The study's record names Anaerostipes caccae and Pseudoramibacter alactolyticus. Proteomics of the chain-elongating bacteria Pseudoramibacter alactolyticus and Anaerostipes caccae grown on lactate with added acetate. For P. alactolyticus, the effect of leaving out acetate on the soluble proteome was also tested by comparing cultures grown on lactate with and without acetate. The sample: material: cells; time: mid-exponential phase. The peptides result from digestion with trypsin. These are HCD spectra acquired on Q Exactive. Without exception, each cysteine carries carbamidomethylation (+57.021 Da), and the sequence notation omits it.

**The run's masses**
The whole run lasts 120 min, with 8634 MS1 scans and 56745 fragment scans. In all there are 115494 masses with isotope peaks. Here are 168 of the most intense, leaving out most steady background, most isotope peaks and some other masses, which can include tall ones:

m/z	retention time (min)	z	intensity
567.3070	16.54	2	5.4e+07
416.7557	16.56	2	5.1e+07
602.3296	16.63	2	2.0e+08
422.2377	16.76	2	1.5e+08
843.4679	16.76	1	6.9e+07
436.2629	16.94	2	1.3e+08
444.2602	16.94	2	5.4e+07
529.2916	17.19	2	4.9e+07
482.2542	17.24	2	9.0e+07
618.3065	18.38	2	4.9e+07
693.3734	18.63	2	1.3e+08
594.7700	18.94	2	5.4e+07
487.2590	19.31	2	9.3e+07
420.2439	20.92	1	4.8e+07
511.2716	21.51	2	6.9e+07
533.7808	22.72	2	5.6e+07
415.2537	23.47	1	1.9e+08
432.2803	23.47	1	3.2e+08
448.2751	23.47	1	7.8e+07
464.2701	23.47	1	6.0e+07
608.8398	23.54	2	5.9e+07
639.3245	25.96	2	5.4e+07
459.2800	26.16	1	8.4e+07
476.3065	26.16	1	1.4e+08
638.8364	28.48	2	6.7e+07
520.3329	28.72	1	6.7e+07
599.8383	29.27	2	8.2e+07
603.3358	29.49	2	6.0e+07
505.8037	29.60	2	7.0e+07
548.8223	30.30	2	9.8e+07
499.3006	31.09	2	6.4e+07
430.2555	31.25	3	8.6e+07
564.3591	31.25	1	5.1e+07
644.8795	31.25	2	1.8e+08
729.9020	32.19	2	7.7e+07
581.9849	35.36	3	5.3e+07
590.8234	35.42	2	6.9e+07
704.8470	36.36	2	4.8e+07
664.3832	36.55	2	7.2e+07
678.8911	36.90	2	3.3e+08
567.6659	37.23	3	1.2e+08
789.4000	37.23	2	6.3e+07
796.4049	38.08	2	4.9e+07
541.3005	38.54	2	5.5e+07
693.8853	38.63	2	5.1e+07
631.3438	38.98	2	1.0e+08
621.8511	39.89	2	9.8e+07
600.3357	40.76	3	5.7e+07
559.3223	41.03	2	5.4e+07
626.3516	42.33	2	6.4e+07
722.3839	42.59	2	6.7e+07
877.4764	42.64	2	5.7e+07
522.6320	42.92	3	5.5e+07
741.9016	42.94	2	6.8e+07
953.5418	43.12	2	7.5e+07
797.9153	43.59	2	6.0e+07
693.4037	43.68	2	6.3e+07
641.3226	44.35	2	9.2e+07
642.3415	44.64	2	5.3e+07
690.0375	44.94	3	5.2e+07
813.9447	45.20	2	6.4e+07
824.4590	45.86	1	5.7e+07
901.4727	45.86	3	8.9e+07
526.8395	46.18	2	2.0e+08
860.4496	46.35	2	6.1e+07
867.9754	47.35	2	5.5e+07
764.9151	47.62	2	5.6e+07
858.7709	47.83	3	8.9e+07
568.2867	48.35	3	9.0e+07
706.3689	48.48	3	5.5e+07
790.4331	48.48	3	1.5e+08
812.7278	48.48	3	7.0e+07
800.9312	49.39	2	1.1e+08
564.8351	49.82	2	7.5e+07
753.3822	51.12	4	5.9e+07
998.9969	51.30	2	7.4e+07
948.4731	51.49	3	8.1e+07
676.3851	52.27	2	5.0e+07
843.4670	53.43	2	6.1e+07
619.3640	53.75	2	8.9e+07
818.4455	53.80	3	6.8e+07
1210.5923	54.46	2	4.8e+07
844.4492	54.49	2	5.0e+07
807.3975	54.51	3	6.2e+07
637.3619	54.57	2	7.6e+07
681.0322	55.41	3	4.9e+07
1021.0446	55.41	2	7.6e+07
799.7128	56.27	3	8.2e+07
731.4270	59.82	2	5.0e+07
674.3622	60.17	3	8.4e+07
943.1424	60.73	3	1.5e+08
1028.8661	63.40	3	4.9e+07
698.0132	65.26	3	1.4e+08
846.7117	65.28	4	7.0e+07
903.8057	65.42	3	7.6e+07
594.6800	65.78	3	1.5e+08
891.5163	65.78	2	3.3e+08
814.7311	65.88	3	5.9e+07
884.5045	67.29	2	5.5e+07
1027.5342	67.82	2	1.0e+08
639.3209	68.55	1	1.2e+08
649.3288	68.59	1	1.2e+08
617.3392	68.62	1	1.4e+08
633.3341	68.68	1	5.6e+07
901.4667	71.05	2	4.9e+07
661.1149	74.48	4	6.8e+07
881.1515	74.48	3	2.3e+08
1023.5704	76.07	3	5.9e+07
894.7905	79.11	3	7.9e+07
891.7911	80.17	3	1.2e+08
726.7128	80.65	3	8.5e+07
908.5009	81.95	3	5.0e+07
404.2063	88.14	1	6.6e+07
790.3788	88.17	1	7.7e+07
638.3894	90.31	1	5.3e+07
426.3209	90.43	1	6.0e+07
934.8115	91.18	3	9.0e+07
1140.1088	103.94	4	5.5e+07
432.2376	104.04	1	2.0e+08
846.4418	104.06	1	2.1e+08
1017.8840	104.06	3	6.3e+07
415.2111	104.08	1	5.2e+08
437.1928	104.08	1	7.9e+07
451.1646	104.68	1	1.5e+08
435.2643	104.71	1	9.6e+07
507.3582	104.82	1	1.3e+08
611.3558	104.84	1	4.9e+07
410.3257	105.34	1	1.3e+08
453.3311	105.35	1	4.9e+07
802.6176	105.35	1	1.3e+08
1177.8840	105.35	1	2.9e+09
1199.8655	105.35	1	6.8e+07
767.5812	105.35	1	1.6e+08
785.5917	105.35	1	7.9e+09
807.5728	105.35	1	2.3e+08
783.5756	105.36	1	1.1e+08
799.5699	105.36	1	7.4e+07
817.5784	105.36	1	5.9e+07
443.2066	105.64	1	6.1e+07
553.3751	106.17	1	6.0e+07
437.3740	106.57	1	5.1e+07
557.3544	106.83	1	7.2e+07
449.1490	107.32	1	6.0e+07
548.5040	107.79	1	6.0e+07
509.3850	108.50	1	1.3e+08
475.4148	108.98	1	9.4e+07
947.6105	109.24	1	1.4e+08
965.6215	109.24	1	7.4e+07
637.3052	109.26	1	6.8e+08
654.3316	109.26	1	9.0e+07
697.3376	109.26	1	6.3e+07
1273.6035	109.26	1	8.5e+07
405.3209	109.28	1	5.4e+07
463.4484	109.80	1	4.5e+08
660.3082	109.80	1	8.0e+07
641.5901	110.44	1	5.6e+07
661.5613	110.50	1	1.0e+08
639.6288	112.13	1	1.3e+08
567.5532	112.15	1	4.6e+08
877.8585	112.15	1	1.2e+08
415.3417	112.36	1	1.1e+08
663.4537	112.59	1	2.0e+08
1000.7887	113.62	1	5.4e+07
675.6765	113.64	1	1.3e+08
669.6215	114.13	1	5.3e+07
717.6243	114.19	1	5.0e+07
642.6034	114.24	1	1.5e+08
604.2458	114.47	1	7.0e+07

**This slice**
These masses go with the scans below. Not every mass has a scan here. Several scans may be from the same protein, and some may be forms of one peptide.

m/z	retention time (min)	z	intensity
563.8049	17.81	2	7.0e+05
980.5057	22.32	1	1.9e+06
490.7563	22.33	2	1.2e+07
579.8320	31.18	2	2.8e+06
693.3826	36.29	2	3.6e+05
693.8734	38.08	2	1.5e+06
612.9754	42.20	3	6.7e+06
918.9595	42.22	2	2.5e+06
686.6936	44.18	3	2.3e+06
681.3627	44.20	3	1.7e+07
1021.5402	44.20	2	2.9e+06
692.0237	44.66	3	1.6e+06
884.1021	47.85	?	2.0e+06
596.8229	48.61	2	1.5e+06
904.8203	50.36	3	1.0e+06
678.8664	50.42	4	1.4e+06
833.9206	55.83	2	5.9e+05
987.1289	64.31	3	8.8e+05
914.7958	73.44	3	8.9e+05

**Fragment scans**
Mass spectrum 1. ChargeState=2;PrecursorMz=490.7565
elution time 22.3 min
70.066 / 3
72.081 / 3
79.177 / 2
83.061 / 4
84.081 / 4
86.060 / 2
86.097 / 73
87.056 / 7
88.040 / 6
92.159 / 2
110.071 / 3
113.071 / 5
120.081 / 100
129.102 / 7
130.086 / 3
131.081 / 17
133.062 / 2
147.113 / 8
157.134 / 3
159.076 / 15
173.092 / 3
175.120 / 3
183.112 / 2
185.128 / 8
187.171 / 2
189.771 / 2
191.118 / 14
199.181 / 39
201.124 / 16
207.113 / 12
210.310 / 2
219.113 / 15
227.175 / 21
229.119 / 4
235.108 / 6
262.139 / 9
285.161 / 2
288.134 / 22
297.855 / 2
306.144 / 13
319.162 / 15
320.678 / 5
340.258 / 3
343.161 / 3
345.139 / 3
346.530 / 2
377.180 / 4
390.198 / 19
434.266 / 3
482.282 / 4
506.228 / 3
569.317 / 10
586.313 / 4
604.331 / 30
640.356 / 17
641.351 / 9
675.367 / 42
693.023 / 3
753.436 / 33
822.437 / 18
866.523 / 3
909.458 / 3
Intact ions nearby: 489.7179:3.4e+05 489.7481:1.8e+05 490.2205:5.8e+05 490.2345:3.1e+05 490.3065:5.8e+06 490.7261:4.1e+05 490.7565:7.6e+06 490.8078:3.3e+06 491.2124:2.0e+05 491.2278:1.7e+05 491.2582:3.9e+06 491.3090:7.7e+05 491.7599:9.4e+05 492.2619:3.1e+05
Likeliest peptide: ASFALTAGDK (confidence 99%)
From: Putative superoxide reductase (HMP0721_1220, E6MGT7)
Fragment matches:
147.113: y1
262.139: y2
319.162: y3
390.198: y4
604.331: y6
675.367: y7
822.437: y8
159.076: b2
306.144: b3
377.180: b4
129.102: y1-H2O
130.086: y1-NH3
586.313: y6-H2O
288.134: b3-H2O
131.081: a2
157.134: int(AL-CO)
173.092: int(TA)
185.128: int(AL)
191.118: int(FA-CO)
207.113: int(SF-CO)
219.113: int(FA)
235.108: int(SF)
345.139: int(TAGD)
84.081: immonium K-NH3
86.097: immonium L/I
88.040: immonium D
120.081: immonium F

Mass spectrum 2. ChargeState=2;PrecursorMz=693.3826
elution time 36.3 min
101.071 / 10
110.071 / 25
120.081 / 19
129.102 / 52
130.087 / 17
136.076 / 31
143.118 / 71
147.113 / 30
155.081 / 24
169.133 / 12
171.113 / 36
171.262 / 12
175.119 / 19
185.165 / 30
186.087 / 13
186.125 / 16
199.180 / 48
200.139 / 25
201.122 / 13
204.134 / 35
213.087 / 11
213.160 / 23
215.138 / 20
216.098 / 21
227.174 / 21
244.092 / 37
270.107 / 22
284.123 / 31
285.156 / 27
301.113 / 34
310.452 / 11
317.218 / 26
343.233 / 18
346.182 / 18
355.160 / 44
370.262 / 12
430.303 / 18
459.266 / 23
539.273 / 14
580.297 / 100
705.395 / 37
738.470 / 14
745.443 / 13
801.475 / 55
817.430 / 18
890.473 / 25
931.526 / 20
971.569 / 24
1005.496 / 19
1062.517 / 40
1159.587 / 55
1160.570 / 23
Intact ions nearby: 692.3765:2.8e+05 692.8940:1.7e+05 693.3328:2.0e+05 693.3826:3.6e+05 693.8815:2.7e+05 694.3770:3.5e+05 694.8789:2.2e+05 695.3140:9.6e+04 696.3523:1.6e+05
Likeliest peptide: LLPGDGQFVINGR (confidence 99%)
From: Small ribosomal subunit protein uS9 (rpsI, E6MHJ0)
Fragment matches:
175.119: y1
346.182: y3
459.266: y4
705.395: y6
890.473: y8
1005.496: y9
1062.517: y10
1159.587: y11
580.297: y11++
227.174: b2
199.180: a2
270.107: int(PGD)
285.156: int(ING)
301.113: int(DGQ)
101.071: immonium Q
120.081: immonium F

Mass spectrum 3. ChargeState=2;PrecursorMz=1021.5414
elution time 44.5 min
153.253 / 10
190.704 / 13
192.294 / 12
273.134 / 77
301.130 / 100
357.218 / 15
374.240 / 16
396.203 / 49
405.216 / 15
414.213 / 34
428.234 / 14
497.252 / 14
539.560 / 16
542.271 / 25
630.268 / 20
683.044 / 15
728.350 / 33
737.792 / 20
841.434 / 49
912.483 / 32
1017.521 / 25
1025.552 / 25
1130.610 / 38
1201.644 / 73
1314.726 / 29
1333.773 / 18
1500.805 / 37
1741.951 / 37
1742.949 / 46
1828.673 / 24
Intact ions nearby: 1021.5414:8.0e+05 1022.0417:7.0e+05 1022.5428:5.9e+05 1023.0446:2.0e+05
Likeliest peptide: HYIQWIAIETEQGVQVK (confidence 99%)
From: Putative superoxide reductase (HMP0721_1220, E6MGT7)
Fragment matches:
374.240: y3
1017.521: y9
1130.610: y10
1201.644: y11
1314.726: y12
1500.805: y13
1741.951: y15
301.130: b2
414.213: b3
542.271: b4
728.350: b5
841.434: b6
1025.552: b8
396.203: b3-H2O
273.134: a2
405.216: int(YIQ)
1742.949: y15 M+1

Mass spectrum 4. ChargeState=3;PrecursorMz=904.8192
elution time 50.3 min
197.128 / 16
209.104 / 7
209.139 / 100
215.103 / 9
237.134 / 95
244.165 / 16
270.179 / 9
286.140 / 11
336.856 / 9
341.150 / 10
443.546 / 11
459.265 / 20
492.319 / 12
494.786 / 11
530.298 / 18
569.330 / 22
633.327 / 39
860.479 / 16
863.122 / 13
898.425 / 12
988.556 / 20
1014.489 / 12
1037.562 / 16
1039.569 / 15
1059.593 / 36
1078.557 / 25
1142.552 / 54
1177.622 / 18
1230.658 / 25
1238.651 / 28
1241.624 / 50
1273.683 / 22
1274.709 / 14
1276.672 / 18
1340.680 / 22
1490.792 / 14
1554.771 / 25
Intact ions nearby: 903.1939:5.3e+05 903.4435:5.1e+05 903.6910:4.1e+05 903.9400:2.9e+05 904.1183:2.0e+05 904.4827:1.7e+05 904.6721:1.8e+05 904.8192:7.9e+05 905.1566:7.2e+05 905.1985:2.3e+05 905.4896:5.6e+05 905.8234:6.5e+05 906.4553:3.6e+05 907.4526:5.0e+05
Likeliest peptide: HVPVITVNGAAVDVVVGSVEHPM[Oxidation]LEK (confidence 90%)
From: Putative superoxide reductase (HMP0721_1220, E6MGT7)
Fragment matches:
633.327: y5
1142.552: y10
1241.624: y11
1340.680: y12
1554.771: y14
1238.651: y24++
237.134: b2
459.265: b9++
988.556: b10
494.786: b10++
1059.593: b11
530.298: b11++
1273.683: b13
569.330: y5-CH4SO
1078.557: y10-CH4SO
1177.622: y11-CH4SO
1490.792: y14-CH4SO
209.139: a2
197.128: int(VP)
215.103: int(VD)
286.140: int(AVD)

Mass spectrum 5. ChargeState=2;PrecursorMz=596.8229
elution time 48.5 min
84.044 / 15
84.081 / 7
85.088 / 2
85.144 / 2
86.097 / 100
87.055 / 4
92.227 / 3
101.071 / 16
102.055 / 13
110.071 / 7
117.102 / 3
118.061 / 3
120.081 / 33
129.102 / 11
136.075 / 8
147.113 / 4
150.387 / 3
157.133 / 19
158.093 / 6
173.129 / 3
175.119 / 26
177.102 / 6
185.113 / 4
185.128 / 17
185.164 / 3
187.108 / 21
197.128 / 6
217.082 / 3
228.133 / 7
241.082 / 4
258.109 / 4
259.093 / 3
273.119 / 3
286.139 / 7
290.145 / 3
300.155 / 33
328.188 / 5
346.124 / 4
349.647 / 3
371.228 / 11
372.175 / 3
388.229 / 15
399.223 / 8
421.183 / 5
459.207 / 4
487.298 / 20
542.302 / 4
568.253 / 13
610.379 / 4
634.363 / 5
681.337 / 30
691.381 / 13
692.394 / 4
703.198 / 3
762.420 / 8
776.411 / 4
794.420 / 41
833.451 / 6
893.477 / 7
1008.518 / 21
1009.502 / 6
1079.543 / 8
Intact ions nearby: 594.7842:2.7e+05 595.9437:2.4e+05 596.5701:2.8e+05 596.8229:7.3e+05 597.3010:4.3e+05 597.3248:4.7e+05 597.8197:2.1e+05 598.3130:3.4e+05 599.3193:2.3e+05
Likeliest peptide: LADVIIFMDR (confidence 99%)
From: Quaternary amine transport ATP-binding protein (opuBA, E6MIB7)
Fragment matches:
175.119: y1
290.145: y2
421.183: y3
568.253: y4
681.337: y5
794.420: y6
1008.518: y8
1079.543: y9
185.128: b2
300.155: b3
399.223: b4
158.093: y1-NH3
273.119: y2-NH3
776.411: y6-H2O
157.133: a2
371.228: a4
286.139: int(ADV)
328.188: int(DVI)
86.097: immonium L/I
120.081: immonium F

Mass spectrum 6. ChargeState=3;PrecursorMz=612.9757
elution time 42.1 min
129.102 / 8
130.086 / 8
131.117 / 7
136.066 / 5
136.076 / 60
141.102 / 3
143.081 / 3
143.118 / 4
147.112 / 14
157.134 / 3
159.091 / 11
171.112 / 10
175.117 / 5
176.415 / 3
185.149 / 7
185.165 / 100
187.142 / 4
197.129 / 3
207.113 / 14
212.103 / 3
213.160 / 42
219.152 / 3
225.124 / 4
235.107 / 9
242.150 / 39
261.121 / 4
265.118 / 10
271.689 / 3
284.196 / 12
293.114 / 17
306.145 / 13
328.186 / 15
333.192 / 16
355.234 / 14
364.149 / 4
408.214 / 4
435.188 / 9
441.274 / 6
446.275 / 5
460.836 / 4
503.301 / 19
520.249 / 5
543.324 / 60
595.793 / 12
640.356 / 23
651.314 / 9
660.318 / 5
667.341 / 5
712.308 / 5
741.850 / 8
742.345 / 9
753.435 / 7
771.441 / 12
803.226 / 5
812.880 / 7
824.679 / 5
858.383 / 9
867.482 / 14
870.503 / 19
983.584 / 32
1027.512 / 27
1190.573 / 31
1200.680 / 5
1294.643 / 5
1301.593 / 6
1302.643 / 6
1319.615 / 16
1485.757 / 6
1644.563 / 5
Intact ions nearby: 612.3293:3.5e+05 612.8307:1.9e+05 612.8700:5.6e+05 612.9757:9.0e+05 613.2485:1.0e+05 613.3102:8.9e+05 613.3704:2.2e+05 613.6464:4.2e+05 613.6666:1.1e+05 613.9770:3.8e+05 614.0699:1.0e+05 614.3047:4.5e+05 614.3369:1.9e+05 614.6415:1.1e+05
Likeliest peptide: LVAAYEYCNLHGLWK (confidence 99%)
From: Putative superoxide reductase (HMP0721_1220, E6MGT7)
Fragment matches:
147.112: y1
333.192: y2
446.275: y3
503.301: y4
640.356: y5
753.435: y6
867.482: y7
1027.512: y8
1190.573: y9
595.793: y9++
1319.615: y10
660.318: y10++
741.850: y11++
812.880: y13++
213.160: b2
284.196: b3
355.234: b4
129.102: y1-H2O
130.086: y1-NH3
1301.593: y10-H2O
651.314: y10-H2O++
185.165: a2
143.081: int(AA)
143.118: int(VA-CO)
171.112: int(VA)
207.113: int(AY-CO)
235.107: int(AY)
242.150: int(VAA)
265.118: int(YE-CO)
293.114: int(YE)
306.145: int(AAY)
364.149: int(AYE)
435.188: int(AAYE)
136.076: immonium Y
159.091: immonium W
742.345: y11++ M+1

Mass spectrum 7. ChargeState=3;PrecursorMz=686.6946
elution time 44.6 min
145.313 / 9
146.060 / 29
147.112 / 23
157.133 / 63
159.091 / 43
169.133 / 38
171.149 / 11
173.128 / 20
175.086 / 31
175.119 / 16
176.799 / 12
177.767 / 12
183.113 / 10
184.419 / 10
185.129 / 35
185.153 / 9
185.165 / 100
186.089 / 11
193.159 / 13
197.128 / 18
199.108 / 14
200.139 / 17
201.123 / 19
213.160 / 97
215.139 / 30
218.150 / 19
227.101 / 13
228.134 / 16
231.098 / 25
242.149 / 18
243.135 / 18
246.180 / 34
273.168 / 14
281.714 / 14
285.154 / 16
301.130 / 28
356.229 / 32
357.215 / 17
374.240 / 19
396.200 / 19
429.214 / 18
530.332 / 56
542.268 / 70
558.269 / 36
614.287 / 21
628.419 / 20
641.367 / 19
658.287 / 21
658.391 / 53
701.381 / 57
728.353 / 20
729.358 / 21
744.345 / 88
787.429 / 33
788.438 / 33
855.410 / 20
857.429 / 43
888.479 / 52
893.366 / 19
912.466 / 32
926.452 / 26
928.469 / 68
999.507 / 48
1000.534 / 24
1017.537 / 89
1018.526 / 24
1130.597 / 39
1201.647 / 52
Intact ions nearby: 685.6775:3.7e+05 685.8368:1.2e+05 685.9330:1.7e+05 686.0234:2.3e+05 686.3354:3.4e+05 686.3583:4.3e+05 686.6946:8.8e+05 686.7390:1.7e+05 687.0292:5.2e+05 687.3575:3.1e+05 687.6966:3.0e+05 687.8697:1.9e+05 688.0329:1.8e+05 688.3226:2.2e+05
Against scan 3, the neutral mass is about 15.99 Da heavier. The peaks in common include that scan's b2, b4, y3, y10 and y11. Shifted by that mass: scan 3's b5 to 744.345, b6 to 857.429.
Likeliest peptide: HYIQW[Oxidation]IAIETEQGVQVK (confidence 70%); alternatively another sequence or form (confidence 30%)
From: Putative superoxide reductase (HMP0721_1220, E6MGT7), if the peptide is right
Fragment matches:
147.112: y1
246.180: y2
374.240: y3
530.332: y5
658.391: y6
787.429: y7
888.479: y8
1130.597: y10
1201.647: y11
301.130: b2
542.268: b4
744.345: b5
857.429: b6
429.214: b6++
928.469: b7
356.229: y3-H2O
357.215: y3-NH3
641.367: y6-NH3
999.507: y9-H2O
396.200: b3-H2O
157.133: int(IA-CO)
185.129: int(IA)
186.089: int(QG)
200.139: int(VQ-CO)
215.139: int(IE-CO)
228.134: int(VQ)
231.098: int(ET)
242.149: int(IQ)
243.135: int(IE)
285.154: int(QGV)
159.091: immonium W
788.438: y7 M+1

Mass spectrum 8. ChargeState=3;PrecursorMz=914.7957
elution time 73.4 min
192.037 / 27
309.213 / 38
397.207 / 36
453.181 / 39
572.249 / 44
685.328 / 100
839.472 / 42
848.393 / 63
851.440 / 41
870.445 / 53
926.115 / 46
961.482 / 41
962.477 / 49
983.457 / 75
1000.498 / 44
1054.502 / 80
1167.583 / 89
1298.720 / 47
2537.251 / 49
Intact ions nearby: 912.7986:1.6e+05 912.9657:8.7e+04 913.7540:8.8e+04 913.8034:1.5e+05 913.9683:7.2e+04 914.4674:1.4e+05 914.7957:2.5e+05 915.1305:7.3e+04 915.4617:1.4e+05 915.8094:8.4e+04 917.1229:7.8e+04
Likeliest peptide: EHYAAIYITEQAALLAQETIDSYK picked at isotope +1 (confidence 90%)
From: ATP synthase, subunit F (HMP0721_0814, E6MFQ3)
Fragment matches:
397.207: y3
983.457: y8
1054.502: y9
1167.583: y10
572.249: b5
685.328: b6
848.393: b7
961.482: b8
962.477: b8 M+1

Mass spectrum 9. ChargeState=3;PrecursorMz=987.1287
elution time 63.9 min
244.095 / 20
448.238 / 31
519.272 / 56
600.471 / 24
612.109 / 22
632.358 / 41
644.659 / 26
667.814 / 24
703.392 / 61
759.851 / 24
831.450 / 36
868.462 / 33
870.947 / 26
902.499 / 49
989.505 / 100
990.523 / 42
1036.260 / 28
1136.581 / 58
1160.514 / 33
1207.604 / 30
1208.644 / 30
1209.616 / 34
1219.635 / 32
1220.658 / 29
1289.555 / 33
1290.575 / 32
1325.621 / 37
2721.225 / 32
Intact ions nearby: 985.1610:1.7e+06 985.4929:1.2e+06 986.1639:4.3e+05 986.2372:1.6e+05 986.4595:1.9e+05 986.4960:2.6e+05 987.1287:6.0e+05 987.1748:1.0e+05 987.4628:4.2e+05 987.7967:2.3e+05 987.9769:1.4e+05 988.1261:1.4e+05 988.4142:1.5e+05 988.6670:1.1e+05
Likeliest peptide: no reliable match

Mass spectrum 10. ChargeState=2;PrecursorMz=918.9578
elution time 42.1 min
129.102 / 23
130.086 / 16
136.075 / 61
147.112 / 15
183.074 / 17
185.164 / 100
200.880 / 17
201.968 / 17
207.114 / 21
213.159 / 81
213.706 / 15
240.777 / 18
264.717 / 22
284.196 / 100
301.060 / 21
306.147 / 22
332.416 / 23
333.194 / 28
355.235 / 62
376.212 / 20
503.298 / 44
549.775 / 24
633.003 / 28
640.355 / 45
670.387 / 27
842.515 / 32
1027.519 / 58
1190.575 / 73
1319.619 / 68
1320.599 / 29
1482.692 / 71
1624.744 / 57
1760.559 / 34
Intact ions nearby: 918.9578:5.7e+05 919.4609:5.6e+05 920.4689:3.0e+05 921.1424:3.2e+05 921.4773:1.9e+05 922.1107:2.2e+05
The same neutral mass as scan 6, in a different charge state and at about the same time. Shared peaks include that scan's b4, y1, y2, y4, y5, y8, y9 and y10.
Likeliest peptide: LVAAYEYCNLHGLWK (confidence 99%)
From: Putative superoxide reductase (HMP0721_1220, E6MGT7)
Fragment matches:
147.112: y1
333.194: y2
503.298: y4
640.355: y5
1027.519: y8
1190.575: y9
1319.619: y10
1482.692: y11
1624.744: y13
213.159: b2
284.196: b3
355.235: b4
129.102: y1-H2O
130.086: y1-NH3
185.164: a2
306.147: int(AAY)
136.075: immonium Y

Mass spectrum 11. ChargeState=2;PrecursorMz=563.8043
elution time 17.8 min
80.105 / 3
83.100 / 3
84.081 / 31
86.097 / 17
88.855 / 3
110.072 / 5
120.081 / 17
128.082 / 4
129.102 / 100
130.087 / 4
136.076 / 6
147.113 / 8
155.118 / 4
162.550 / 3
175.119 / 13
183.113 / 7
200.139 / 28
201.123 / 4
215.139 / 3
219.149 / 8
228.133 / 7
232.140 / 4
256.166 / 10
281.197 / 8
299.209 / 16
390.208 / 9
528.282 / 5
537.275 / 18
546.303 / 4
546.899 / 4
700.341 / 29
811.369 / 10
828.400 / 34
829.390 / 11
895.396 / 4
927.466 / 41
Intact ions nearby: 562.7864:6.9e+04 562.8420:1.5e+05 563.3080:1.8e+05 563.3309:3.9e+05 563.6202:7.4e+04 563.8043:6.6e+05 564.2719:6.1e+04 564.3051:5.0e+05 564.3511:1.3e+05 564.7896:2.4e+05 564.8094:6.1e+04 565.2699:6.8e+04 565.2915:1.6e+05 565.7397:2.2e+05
Likeliest peptide: AKVQYFGTGR (confidence 99%)
From: Small ribosomal subunit protein uS9 (rpsI, E6MHJ0)
Fragment matches:
175.119: y1
232.140: y2
390.208: y4
537.275: y5
700.341: y6
828.400: y7
927.466: y8
528.282: y9++
200.139: b2
299.209: b3
811.369: y7-NH3
183.113: b2-NH3
281.197: b3-H2O
228.133: int(VQ)
84.081: immonium K-NH3
120.081: immonium F
136.076: immonium Y

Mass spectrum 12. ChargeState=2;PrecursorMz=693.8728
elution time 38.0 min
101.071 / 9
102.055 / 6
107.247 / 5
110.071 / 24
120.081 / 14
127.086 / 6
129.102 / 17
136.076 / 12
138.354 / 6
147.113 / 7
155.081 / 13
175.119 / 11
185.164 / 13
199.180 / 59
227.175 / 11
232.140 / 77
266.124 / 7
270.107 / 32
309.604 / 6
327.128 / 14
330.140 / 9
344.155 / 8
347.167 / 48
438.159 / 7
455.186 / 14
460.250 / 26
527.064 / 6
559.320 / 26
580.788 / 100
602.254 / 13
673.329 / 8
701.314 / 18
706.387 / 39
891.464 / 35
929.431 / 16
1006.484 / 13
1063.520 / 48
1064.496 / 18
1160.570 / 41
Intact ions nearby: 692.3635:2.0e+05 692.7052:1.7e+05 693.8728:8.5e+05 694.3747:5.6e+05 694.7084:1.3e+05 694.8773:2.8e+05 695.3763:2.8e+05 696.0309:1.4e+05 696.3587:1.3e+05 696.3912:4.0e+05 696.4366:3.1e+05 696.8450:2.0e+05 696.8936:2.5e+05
Compared with scan 2, this peptide measures about 0.98 Da heavier. Shared peaks include scan 2's b2 and y1. Shifted by that mass: scan 2's y3 to 347.167, y4 to 460.250, y6 to 706.387, y8 to 891.464, y10 to 1063.520.
Likeliest peptide: LLPGDGQFVIN[Deamidated]GR (confidence 99%)
From: Small ribosomal subunit protein uS9 (rpsI, E6MHJ0)
Fragment matches:
175.119: y1
232.140: y2
347.167: y3
460.250: y4
559.320: y5
706.387: y6
891.464: y8
1063.520: y10
1160.570: y11
580.788: y11++
227.175: b2
330.140: y3-NH3
199.180: a2
127.086: int(PG-CO)
155.081: int(PG)
270.107: int(PGD)
327.128: int(PGDG)
455.186: int(PGDGQ)
602.254: int(PGDGQF)
101.071: immonium Q
120.081: immonium F

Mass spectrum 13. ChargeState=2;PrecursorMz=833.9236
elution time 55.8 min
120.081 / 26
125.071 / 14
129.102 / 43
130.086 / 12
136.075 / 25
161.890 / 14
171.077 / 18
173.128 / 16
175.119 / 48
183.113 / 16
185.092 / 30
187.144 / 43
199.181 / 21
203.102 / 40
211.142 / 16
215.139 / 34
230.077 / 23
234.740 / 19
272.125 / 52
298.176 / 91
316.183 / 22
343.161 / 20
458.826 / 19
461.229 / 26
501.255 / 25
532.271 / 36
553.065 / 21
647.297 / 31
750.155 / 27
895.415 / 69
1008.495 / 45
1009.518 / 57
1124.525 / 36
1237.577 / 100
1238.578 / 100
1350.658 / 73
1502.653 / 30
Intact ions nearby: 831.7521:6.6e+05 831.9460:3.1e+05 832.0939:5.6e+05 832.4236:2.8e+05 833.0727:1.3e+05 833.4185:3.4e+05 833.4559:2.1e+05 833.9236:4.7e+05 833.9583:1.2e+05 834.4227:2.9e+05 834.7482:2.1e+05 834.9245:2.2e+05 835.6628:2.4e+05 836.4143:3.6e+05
Likeliest peptide: TTILNDLTFDIEDR picked at isotope +1 (confidence 99%)
From: Quaternary amine transport ATP-binding protein (opuBA, E6MIB7)
Fragment matches:
175.119: y1
532.271: y4
647.297: y5
895.415: y7
1008.495: y8
1237.577: y10
1350.658: y11
203.102: b2
316.183: b3
185.092: b2-H2O
298.176: b3-H2O
187.144: int(TI-CO)
215.139: int(TI)
230.077: int(ND)
343.161: int(LND)
120.081: immonium F
1238.578: y10 M+1

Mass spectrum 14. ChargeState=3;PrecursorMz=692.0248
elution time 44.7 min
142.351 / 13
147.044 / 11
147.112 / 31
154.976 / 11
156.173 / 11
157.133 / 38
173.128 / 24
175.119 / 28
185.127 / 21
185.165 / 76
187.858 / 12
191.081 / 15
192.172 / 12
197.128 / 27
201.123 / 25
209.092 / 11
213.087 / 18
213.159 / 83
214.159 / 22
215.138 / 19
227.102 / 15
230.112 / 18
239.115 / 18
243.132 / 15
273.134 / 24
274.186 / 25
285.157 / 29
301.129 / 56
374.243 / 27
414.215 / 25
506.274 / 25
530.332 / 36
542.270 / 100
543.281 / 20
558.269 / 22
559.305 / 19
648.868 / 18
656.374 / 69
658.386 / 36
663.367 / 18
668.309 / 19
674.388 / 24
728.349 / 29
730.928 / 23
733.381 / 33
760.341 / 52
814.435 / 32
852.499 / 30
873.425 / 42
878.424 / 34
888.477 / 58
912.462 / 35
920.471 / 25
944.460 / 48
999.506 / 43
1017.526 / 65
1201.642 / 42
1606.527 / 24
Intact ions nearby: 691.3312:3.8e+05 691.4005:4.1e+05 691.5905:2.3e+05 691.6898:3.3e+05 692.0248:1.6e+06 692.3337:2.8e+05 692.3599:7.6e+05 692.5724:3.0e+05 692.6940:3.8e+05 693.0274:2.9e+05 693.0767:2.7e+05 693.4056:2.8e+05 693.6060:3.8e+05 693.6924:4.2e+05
Against scan 3, the neutral mass is about 31.98 Da heavier. The peaks in common include scan 3's b2, b3, b4, y3, y9 and y11. Shifted by that mass: scan 3's b5 to 760.341, b6 to 873.425.
Likeliest peptide: HYIQW[Dioxidation]IAIETEQGVQVK (confidence 90%)
From: Putative superoxide reductase (HMP0721_1220, E6MGT7)
Fragment matches:
147.112: y1
374.243: y3
530.332: y5
658.386: y6
888.477: y8
1017.526: y9
1201.642: y11
301.129: b2
414.215: b3
542.270: b4
760.341: b5
873.425: b6
944.460: b7
999.506: y9-H2O
648.868: y12-H2O++
273.134: a2
285.157: int(QGV)

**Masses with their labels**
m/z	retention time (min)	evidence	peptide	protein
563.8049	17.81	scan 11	AKVQYFGTGR	rpsI
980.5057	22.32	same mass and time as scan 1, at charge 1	ASFALTAGDK	Putative superoxide reductase (E6MGT7)
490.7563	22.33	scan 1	ASFALTAGDK	Putative superoxide reductase (E6MGT7)
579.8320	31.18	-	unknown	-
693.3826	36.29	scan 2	LLPGDGQFVINGR	rpsI
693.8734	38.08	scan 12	LLPGDGQFVIN[Deamidated]GR	rpsI
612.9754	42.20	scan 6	LVAAYEYCNLHGLWK	Putative superoxide reductase (E6MGT7)
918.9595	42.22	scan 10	LVAAYEYCNLHGLWK	Putative superoxide reductase (E6MGT7)
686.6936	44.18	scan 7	HYIQW[Oxidation]IAIETEQGVQVK (uncertain)	Putative superoxide reductase (E6MGT7), if the peptide is right
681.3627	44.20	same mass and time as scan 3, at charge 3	HYIQWIAIETEQGVQVK	Putative superoxide reductase (E6MGT7)
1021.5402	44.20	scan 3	HYIQWIAIETEQGVQVK	Putative superoxide reductase (E6MGT7)
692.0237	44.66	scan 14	HYIQW[Dioxidation]IAIETEQGVQVK	Putative superoxide reductase (E6MGT7)
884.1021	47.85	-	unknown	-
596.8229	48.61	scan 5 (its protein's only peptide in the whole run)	LADVIIFMDR	opuBA (rests on one peptide)
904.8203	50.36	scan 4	HVPVITVNGAAVDVVVGSVEHPM[Oxidation]LEK	Putative superoxide reductase (E6MGT7)
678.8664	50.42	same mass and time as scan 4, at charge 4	HVPVITVNGAAVDVVVGSVEHPM[Oxidation]LEK	Putative superoxide reductase (E6MGT7)
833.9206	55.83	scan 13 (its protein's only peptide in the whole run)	TTILNDLTFDIEDR picked at isotope +1	opuBA (rests on one peptide)
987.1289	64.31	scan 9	unknown	-
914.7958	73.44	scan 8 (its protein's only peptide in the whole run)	EHYAAIYITEQAALLAQETIDSYK picked at isotope +1	ATP synthase, subunit F (E6MFQ3) (rests on one peptide)

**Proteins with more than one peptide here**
- Scans 1, 3, 4, 6, 10 and 14: 4 peptides of Putative superoxide reductase (HMP0721_1220, E6MGT7). These scans cover residues 46-88 and 98-122 of its 125 residues. Scan 7 may belong here too.
- Scans 2, 11 and 12: 2 peptides of Small ribosomal subunit protein uS9 (rpsI, E6MHJ0). These scans cover residues 2-11 and 21-33 of its 130 residues.
- Scans 5 and 13: 2 peptides of Quaternary amine transport ATP-binding protein (opuBA, E6MIB7). These scans cover residues 14-27 and 200-209 of its 369 residues.